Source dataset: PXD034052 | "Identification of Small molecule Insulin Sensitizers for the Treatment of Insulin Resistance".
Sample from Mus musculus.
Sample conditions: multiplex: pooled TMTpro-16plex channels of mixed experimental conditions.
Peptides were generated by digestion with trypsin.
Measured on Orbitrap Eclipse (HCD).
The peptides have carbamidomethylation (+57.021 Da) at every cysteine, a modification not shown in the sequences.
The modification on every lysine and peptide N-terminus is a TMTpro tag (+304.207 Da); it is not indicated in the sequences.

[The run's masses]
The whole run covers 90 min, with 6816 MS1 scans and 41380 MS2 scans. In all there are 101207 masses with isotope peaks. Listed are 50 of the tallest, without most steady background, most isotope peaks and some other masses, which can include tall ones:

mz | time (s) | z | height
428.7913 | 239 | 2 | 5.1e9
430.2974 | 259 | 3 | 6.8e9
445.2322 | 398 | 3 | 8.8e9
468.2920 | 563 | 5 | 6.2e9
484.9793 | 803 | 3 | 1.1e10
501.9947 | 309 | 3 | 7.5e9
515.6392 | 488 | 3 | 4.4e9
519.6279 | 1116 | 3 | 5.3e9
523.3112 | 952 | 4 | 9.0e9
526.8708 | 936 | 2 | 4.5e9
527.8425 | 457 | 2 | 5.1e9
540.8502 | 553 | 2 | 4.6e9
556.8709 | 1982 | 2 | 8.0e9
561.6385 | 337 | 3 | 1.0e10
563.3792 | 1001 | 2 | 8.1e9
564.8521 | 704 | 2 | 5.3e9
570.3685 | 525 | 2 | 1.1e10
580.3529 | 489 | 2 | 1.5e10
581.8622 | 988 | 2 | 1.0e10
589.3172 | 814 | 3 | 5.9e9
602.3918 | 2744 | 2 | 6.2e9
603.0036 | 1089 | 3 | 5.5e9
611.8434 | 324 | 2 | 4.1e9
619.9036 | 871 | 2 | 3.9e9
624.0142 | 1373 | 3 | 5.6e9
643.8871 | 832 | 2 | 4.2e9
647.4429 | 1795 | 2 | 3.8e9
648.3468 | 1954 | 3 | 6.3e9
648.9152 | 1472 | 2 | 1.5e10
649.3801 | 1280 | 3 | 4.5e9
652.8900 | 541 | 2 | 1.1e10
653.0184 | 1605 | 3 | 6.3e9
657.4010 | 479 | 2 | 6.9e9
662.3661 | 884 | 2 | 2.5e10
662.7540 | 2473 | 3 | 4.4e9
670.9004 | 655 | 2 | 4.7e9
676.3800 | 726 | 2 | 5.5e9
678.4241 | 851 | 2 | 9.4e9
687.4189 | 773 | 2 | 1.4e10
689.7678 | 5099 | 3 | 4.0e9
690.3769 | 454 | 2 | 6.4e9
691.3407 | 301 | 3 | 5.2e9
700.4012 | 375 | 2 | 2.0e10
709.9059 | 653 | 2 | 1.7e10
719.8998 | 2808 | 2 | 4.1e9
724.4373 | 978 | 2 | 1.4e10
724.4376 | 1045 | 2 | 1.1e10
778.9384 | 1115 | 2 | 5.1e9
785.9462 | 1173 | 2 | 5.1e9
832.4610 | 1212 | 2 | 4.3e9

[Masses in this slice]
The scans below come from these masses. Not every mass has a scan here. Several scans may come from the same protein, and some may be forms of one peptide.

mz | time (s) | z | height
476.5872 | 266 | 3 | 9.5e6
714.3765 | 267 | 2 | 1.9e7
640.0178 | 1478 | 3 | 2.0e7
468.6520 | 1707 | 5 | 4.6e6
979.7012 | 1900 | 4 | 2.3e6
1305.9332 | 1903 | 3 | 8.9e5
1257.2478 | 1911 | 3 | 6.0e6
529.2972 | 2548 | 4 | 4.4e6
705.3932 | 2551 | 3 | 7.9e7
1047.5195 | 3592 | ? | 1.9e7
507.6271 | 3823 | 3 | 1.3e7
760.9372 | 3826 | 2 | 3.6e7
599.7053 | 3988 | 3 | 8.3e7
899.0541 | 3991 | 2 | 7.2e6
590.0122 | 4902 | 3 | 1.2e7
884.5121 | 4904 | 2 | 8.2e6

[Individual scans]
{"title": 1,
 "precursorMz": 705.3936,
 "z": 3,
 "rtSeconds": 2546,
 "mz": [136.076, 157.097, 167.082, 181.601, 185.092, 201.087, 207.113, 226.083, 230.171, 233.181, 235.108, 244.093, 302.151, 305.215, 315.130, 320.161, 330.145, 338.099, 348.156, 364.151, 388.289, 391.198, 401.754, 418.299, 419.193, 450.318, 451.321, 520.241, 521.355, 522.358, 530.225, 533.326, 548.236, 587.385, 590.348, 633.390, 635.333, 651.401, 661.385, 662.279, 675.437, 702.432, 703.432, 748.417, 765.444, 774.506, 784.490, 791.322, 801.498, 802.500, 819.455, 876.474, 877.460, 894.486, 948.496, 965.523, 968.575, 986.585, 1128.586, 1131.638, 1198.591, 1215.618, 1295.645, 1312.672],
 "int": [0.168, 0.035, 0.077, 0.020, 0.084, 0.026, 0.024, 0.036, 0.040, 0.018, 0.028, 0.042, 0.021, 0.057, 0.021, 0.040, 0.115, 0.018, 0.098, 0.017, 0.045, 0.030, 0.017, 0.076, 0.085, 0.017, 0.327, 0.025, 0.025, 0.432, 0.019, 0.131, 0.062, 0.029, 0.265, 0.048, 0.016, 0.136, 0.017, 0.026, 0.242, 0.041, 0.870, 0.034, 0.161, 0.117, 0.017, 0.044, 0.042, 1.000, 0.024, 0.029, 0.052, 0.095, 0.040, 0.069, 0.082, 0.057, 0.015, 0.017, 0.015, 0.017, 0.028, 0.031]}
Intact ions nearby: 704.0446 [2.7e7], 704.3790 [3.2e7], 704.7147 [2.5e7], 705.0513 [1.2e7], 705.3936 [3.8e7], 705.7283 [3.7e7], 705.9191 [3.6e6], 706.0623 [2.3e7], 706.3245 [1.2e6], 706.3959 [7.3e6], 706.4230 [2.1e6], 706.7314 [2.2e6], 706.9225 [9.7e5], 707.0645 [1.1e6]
Putative peptide: LDGLVPSYAENEAK
Confidence: 99%
Other contenders: n/a
Identified fragments:
imm(Y) 136.076
internal PS-28 157.097
internal PS-18 167.082
internal PS 185.092
internal AE 201.087
internal YA-28 207.113
internal EN-18 226.083
internal YA 235.108
internal EN 244.093
cleaved tag 305.215
internal AEN 315.130
internal PSY-18 330.145
internal PSY 348.156
internal YAE 364.151
b(1) 418.299
internal PSYA 419.193
y(1) 451.321
y(2) 522.358
b(2) 533.326
internal PSYAE 548.236
b(3) 590.348
y(3)-18 633.390
y(3) 651.401
internal PSYAEN 662.279
a(4) 675.437
b(4) 703.432
y(4)-17 748.417
y(4) 765.444
a(5) 774.506
b(5)-18 784.490
b(5) 802.500
y(5)-18 876.474
y(5)-17 877.460
y(5) 894.486
y(6)-17 948.496
y(6) 965.523
b(7)-18 968.575
b(7) 986.585
y(7) 1128.586
b(8)-18 1131.638
y(8)-17 1198.591
y(8) 1215.618
y(9)-17 1295.645
y(9) 1312.672

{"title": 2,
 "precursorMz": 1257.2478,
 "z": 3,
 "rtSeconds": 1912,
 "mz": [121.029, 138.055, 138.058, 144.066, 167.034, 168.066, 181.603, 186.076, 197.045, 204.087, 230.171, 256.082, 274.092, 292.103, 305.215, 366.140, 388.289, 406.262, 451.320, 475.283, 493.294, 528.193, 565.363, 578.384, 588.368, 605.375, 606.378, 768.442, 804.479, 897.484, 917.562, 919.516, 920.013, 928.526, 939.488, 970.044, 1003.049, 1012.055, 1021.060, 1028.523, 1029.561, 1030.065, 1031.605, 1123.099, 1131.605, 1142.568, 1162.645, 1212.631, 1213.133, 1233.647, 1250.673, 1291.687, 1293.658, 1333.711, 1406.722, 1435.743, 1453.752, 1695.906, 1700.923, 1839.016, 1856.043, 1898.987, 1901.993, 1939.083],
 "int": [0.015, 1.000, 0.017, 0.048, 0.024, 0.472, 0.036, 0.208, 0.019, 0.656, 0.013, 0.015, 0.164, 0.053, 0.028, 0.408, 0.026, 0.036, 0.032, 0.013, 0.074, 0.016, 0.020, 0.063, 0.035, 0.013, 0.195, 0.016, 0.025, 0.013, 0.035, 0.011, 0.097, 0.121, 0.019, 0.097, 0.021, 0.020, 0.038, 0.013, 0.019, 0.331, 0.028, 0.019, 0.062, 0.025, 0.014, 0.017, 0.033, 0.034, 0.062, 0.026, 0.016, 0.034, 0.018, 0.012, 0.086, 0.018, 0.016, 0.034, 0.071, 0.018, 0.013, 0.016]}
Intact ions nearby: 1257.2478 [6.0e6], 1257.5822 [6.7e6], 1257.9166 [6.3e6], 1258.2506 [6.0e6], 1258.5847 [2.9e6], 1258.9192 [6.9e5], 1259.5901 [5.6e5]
Putative peptide: TSIPTINMEN[Glycan:HexNAc4Hex5NeuAc1]K
Confidence: 90%
Other contenders: n/a
Identified fragments:
HexNAc fragment 138.055
HexNAc fragment 144.066
HexNAc-2H2O 168.066
HexNAc-H2O 186.076
HexNAc 204.087
NeuAc-H2O 274.092
NeuAc 292.103
cleaved tag 305.215
HexHexNAc 366.140
b(1) 406.262
y(1) 451.320
b(2)-18 475.283
b(2) 493.294
Hex2HexNAc 528.193
y(2) 565.363
a(3) 578.384
b(3)-18 588.368
b(3) 606.378
b(5) 804.479
b(6) 917.562
Y0^2 928.526
y(5) 939.488
Y1^2 1030.065
b(7) 1031.605
Y2^2 1131.605
b(8) 1162.645
Y3^2 1212.631
Y3^2 isotope 1213.133
y(8)-17 1233.647
y(8) 1250.673
b(9) 1291.687
Y4^2 1293.658
Y0 1856.043

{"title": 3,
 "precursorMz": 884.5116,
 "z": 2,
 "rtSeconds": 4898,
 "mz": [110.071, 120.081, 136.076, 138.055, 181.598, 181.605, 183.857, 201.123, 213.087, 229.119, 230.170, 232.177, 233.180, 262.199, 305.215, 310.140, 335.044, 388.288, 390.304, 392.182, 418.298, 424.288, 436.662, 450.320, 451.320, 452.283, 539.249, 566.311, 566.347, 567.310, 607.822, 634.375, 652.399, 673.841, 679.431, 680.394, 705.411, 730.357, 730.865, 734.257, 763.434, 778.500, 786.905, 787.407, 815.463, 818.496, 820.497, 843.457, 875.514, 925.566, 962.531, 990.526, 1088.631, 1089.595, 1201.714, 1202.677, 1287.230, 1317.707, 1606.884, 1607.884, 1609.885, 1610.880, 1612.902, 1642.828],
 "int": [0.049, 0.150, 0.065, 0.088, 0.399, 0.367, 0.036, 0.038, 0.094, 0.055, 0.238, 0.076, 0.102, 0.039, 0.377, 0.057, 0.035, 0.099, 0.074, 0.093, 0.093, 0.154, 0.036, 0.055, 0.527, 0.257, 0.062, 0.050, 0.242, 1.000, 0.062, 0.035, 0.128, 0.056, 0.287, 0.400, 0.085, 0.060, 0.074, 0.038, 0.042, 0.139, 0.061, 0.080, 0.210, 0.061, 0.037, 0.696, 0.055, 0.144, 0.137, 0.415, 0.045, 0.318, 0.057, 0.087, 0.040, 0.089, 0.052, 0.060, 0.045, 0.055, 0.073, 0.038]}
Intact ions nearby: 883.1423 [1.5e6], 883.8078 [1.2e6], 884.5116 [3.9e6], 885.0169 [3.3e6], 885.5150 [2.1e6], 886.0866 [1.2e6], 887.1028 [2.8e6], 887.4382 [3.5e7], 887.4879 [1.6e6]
Putative peptide: FDLYFVLDK
Confidence: 99%
Other contenders: n/a
Identified fragments:
imm(F) 120.081
imm(Y) 136.076
internal DL-28 201.123
internal DL 229.119
cleaved tag 305.215
internal DLY 392.182
a(1) 424.288
y(1) 451.320
b(1) 452.283
internal DLYF 539.249
y(2) 566.347
b(2) 567.310
a(3) 652.399
y(3) 679.431
b(3) 680.394
y(4) 778.500
a(4) 815.463
b(4) 843.457
precursor-18^2 875.514
y(5) 925.566
a(5) 962.531
b(5) 990.526
y(6) 1088.631
b(6) 1089.595
y(7) 1201.714
b(7) 1202.677
b(8) 1317.707

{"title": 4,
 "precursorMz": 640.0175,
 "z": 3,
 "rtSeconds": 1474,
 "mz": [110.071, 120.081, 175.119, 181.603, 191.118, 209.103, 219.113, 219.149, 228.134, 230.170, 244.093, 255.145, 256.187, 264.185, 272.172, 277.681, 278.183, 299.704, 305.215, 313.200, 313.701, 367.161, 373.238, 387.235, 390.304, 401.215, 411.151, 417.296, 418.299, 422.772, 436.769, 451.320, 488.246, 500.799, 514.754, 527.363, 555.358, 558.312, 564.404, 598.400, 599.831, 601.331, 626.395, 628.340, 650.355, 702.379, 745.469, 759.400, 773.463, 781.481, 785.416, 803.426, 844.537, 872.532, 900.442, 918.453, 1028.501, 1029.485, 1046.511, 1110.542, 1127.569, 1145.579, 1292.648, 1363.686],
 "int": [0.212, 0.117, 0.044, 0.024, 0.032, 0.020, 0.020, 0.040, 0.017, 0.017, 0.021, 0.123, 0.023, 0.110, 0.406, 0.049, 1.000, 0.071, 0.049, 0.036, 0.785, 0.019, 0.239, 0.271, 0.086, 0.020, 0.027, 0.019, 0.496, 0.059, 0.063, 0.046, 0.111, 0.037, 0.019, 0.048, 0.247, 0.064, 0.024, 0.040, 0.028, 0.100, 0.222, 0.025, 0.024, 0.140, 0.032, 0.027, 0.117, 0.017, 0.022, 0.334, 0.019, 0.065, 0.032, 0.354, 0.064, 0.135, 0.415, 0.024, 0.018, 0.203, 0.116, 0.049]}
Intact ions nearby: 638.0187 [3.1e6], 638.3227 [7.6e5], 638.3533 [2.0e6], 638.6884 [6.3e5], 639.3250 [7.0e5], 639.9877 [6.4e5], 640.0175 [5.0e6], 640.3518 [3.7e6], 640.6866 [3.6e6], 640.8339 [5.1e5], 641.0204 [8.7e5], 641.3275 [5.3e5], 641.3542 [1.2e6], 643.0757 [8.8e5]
Putative peptide: IHAFVQDTTLSEPR
Confidence: 99%
Other contenders: n/a
Identified fragments:
imm(H) 110.071
imm(F) 120.081
y(1) 175.119
internal AF-28 191.118
internal HA 209.103
internal AF 219.113
internal VQ 228.134
internal QD 244.093
y(2)-17 255.145
y(2) 272.172
b(2)^2 278.183
cleaved tag 305.215
b(3)^2 313.701
b(4)^2 387.235
a(1) 390.304
y(3) 401.215
b(1) 418.299
b(5)^2 436.769
y(4) 488.246
b(6)^2 500.799
y(9)-18^2 514.754
a(2) 527.363
b(2) 555.358
b(7)^2 558.312
a(3) 598.400
b(8)-18^2 599.831
y(5) 601.331
b(3) 626.395
b(9)-18^2 650.355
y(6) 702.379
a(4) 745.469
b(4) 773.463
y(7)-18 785.416
y(7) 803.426
a(5) 844.537
b(5) 872.532
y(8)-18 900.442
y(8) 918.453
y(9)-18 1028.501
y(9)-17 1029.485
y(9) 1046.511
y(10)-18 1127.569
y(10) 1145.579
y(11) 1292.648
y(12) 1363.686

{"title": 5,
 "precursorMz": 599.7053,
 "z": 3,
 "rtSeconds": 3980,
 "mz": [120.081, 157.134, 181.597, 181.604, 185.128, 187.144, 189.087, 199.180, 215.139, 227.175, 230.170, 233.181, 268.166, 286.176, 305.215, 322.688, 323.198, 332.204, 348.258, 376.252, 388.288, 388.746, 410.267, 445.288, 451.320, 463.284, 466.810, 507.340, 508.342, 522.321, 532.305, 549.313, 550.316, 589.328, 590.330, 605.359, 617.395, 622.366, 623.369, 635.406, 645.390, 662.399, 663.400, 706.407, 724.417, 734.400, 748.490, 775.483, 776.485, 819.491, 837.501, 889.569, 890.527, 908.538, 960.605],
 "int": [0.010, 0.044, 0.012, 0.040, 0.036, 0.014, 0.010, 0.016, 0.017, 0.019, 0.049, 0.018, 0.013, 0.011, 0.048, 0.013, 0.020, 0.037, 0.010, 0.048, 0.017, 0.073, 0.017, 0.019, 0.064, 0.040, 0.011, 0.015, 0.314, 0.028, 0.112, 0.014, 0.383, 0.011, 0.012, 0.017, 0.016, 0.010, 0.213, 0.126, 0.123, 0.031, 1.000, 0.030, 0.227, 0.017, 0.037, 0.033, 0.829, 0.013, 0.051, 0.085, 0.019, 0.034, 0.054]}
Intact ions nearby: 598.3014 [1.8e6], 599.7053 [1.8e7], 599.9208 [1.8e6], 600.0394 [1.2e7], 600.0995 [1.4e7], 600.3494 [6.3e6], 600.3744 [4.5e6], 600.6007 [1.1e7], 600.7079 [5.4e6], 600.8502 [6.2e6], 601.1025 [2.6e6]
Putative peptide: ASSIIIALTDGK
Confidence: 99%
Other contenders: n/a
Identified fragments:
internal IA-28 157.134
internal IA 185.128
internal LT-28 187.144
internal II-28 199.180
internal LT 215.139
internal II 227.175
internal ALT-18 268.166
internal ALT 286.176
cleaved tag 305.215
a(1) 348.258
b(1) 376.252
y(1) 451.320
b(2) 463.284
y(2) 508.342
a(3) 522.321
b(3)-18 532.305
b(3) 550.316
y(3)-18 605.359
y(3) 623.369
a(4) 635.406
b(4)-18 645.390
b(4) 663.400
y(4)-18 706.407
y(4) 724.417
a(5) 748.490
b(5) 776.485
y(5)-18 819.491
y(5) 837.501
b(6) 889.569
y(6)-18 890.527
y(6) 908.538
b(7) 960.605

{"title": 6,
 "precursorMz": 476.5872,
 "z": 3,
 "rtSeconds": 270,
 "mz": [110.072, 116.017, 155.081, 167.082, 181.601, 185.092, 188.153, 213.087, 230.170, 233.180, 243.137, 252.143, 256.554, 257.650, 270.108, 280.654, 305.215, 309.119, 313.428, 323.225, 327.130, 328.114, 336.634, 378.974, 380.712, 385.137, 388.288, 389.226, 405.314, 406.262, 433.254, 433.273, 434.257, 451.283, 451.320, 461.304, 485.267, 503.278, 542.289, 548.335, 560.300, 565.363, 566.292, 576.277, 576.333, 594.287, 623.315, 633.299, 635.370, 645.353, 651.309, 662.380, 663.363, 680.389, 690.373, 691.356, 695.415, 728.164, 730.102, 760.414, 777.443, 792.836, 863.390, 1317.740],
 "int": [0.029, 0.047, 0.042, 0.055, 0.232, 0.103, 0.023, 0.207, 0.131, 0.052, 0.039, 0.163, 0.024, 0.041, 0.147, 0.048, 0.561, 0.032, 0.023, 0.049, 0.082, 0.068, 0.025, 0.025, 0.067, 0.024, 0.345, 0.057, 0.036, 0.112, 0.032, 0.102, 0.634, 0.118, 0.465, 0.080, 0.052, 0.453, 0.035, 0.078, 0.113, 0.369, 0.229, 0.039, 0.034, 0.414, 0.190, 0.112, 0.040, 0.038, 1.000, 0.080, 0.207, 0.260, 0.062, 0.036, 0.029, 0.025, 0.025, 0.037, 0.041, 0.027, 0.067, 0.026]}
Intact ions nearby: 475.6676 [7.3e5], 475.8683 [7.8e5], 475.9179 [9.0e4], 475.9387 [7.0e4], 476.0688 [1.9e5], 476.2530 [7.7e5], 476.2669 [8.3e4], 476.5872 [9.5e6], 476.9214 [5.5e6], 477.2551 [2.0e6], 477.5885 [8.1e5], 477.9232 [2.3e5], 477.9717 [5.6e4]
Putative peptide: ECGPDNK
Confidence: 98%
Other contenders: n/a
Identified fragments:
internal GP 155.081
internal PD-28 185.092
internal PD 213.087
internal GPD 270.108
cleaved tag 305.215
internal PDN 327.130
y(4)-17^2 380.712
y(4)^2 389.226
a(1) 406.262
b(1) 434.257
y(1) 451.320
y(2)-17 548.335
y(2) 565.363
a(2) 566.292
b(2)-18 576.277
b(2) 594.287
a(3) 623.315
b(3)-18 633.299
b(3) 651.309
y(3)-18 662.380
y(3)-17 663.363
y(3) 680.389
y(4)-17 760.414
y(4) 777.443
b(5) 863.390

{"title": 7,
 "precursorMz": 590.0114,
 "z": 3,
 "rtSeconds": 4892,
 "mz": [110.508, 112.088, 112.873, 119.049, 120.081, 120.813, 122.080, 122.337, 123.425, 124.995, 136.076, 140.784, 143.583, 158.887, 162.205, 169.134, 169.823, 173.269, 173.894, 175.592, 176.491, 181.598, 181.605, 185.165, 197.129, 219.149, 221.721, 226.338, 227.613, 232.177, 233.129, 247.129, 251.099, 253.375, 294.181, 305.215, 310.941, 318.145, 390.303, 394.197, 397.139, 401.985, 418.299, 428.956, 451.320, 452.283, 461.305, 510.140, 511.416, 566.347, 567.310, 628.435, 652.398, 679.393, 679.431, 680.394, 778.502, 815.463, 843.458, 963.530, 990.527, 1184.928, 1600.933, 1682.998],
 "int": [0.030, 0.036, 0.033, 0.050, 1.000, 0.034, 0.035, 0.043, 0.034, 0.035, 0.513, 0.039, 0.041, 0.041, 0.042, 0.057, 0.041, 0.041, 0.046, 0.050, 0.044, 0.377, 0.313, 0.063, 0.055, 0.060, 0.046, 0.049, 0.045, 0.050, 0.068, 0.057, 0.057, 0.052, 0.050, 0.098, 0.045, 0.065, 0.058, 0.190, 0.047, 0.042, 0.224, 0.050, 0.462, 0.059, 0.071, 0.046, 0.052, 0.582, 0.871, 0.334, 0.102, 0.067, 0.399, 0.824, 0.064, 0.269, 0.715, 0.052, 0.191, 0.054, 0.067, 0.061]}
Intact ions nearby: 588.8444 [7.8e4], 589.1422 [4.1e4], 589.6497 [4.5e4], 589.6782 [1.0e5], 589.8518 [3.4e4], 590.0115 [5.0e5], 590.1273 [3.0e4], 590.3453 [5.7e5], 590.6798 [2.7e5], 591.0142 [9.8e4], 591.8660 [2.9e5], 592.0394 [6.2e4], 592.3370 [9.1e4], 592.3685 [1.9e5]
Same neutral mass as scan 3, at another charge and at about the same time. Shared peaks include scan 3's b(2), b(3), b(4), b(5), y(1), y(2), y(3) and y(4).
Putative peptide: FDLYFVLDK
Confidence: 99%
Other contenders: n/a
Identified fragments:
imm(F) 120.081
imm(Y) 136.076
cleaved tag 305.215
y(1) 451.320
b(1) 452.283
y(2) 566.347
b(2) 567.310
a(3) 652.398
y(3) 679.431
b(3) 680.394
y(4) 778.502
a(4) 815.463
b(4) 843.458
b(5) 990.527

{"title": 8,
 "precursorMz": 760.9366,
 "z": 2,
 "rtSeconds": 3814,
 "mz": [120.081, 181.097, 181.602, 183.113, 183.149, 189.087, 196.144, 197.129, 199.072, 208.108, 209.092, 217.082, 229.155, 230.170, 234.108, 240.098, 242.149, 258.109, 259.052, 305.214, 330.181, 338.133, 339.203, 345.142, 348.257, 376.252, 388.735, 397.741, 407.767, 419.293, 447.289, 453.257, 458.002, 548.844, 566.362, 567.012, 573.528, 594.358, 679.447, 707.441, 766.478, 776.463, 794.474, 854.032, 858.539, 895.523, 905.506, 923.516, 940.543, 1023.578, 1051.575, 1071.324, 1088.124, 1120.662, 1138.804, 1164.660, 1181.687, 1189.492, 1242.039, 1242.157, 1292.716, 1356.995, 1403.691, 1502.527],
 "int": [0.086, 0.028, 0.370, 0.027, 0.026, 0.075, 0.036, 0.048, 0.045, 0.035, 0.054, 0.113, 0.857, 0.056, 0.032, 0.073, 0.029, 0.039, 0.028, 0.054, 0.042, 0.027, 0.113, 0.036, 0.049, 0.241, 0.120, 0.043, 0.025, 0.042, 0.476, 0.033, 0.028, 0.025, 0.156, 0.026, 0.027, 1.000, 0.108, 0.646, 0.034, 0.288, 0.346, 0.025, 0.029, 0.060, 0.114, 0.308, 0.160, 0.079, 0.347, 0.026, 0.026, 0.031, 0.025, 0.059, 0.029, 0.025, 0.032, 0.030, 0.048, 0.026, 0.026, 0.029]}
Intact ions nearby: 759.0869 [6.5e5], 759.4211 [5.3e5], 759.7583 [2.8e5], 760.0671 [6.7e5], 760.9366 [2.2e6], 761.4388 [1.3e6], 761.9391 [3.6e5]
Putative peptide: AAFLSEQLQPL
Confidence: 99%
Other contenders: n/a
Identified fragments:
imm(F) 120.081
internal SE-28 189.087
internal SE-18 199.072
internal SE 217.082
y(2) 229.155
internal EQ-18 240.098
internal QL 242.149
internal EQ 258.109
cleaved tag 305.214
y(3)-18 339.203
internal SEQ 345.142
a(1) 348.257
b(1) 376.252
a(2) 419.293
b(2) 447.289
a(3) 566.362
b(3) 594.358
a(4) 679.447
b(4) 707.441
a(5) 766.478
b(5)-18 776.463
b(5) 794.474
a(6) 895.523
b(6)-18 905.506
b(6) 923.516
a(7) 1023.578
b(7) 1051.575
b(8) 1164.660
b(9) 1292.716

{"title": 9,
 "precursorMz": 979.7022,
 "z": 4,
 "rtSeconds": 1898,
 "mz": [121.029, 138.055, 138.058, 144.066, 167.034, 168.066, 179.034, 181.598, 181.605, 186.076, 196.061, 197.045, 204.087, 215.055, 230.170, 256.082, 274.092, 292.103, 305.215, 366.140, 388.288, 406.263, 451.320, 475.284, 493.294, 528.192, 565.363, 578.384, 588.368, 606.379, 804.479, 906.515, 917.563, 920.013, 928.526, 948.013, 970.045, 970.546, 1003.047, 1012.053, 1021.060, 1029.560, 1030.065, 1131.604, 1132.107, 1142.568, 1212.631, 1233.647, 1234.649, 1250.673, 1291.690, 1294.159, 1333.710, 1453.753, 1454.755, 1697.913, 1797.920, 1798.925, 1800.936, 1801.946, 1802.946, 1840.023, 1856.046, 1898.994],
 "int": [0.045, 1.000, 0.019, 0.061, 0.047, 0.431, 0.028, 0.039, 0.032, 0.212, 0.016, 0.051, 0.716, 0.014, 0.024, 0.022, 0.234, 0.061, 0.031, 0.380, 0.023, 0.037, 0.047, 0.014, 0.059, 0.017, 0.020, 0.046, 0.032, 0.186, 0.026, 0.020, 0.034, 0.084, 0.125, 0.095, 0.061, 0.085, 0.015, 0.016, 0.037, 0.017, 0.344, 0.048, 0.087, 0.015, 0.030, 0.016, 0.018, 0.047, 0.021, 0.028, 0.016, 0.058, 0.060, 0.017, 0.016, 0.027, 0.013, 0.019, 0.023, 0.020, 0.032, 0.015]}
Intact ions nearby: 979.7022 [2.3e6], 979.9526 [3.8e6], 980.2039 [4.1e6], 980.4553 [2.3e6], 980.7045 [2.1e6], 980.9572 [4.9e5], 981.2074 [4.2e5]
Putative peptide: TSIPTINMEN[Glycan:HexNAc4Hex5Fuc1NeuAc1]K
Confidence: 90%
Other contenders: n/a
Identified fragments:
HexNAc fragment 138.055
HexNAc fragment 144.066
HexNAc-2H2O 168.066
HexNAc-H2O 186.076
HexNAc 204.087
NeuAc-H2O 274.092
NeuAc 292.103
cleaved tag 305.215
HexHexNAc 366.140
b(1) 406.263
y(1) 451.320
b(2)-18 475.284
b(2) 493.294
Hex2HexNAc 528.192
y(2) 565.363
a(3) 578.384
b(3)-18 588.368
b(3) 606.379
b(5) 804.479
b(6) 917.563
Y0^2 928.526
Y1^2 1030.065
Y2^2 1131.604
Y2^2 isotope 1132.107
Y3^2 1212.631
y(8)-17 1233.647
y(8)-17 isotope 1234.649
y(8) 1250.673
b(9) 1291.690
Y0 1856.046

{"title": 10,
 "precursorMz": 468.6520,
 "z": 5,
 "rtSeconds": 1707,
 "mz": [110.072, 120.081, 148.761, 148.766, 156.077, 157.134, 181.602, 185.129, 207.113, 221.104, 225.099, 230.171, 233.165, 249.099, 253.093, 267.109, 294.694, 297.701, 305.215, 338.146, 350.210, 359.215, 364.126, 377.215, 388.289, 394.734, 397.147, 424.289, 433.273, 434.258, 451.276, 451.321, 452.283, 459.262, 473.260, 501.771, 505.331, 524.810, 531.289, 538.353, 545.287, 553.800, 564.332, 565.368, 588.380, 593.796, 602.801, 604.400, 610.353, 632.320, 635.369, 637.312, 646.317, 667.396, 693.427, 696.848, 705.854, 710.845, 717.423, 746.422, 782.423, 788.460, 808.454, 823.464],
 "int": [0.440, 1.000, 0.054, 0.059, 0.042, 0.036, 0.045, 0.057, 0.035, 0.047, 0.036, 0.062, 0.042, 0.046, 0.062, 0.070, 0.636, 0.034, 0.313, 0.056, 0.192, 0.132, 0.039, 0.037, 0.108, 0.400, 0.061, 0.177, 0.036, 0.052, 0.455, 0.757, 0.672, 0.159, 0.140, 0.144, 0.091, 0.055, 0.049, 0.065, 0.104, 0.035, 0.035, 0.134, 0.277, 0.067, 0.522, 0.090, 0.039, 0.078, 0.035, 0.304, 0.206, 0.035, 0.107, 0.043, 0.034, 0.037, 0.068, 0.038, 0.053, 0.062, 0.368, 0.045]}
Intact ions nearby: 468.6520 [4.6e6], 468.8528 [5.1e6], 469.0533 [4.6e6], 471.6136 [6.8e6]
Putative peptide: FLQDHGSDSFLAEHK
Confidence: 99%
Other contenders: n/a
Identified fragments:
imm(H) 110.072
imm(F) 120.081
internal LA-28 157.134
internal LA 185.129
internal DH-28 225.099
internal EH-18 249.099
internal DH 253.093
internal EH 267.109
y(2)^2 294.694
cleaved tag 305.215
internal AEH 338.146
y(6)^3 350.210
y(3)^2 359.215
y(4)^2 394.734
internal DHGS 397.147
a(1) 424.289
y(5)^2 451.276
y(1) 451.321
b(1) 452.283
b(5)^2 473.260
b(6)^2 501.771
y(6)^2 524.810
b(7)^2 545.287
b(2) 565.368
y(2) 588.380
b(8)-18^2 593.796
b(8)^2 602.801
b(9)-18^2 637.312
b(9)^2 646.317
b(3) 693.427
b(10)-18^2 710.845
y(3) 717.423
y(4) 788.460
b(4) 808.454

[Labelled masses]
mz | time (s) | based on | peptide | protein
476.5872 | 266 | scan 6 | ECGPDNK | Itga3
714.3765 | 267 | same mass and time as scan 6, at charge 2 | ECGPDNK | Itga3
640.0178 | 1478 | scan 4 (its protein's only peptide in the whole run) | IHAFVQDTTLSEPR | Cmtr1 (rests on one peptide)
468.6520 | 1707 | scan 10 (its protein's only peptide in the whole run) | FLQDHGSDSFLAEHK | Fkbp3 (rests on one peptide)
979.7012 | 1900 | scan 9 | TSIPTINMEN[Glycan:HexNAc4Hex5Fuc1NeuAc1]K | Itga3
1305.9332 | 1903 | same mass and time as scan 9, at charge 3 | TSIPTINMEN[Glycan:HexNAc4Hex5Fuc1NeuAc1]K | Itga3
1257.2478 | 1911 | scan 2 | TSIPTINMEN[Glycan:HexNAc4Hex5NeuAc1]K | Itga3
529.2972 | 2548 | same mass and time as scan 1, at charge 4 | LDGLVPSYAENEAK | Antxr2
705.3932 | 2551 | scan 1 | LDGLVPSYAENEAK | Antxr2
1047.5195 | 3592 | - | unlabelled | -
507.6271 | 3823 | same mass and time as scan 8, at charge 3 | AAFLSEQLQPL | Itga3
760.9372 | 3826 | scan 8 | AAFLSEQLQPL | Itga3
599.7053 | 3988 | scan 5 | ASSIIIALTDGK | Antxr2
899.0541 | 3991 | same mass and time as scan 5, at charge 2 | ASSIIIALTDGK | Antxr2
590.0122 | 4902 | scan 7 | FDLYFVLDK | Antxr2
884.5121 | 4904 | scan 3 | FDLYFVLDK | Antxr2

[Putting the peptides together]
- Scans 1, 3, 5 and 7: 3 peptides of Anthrax toxin receptor 2 (Antxr2, Q6DFX2). These scans cover residues 43-51 and 139-164 of its 487 residues.
- Scans 2, 6, 8 and 9: 3 peptides of Integrin alpha-3 (Itga3, Q62470). These scans cover residues 615-621, 630-640 and 962-972 of its 1053 residues.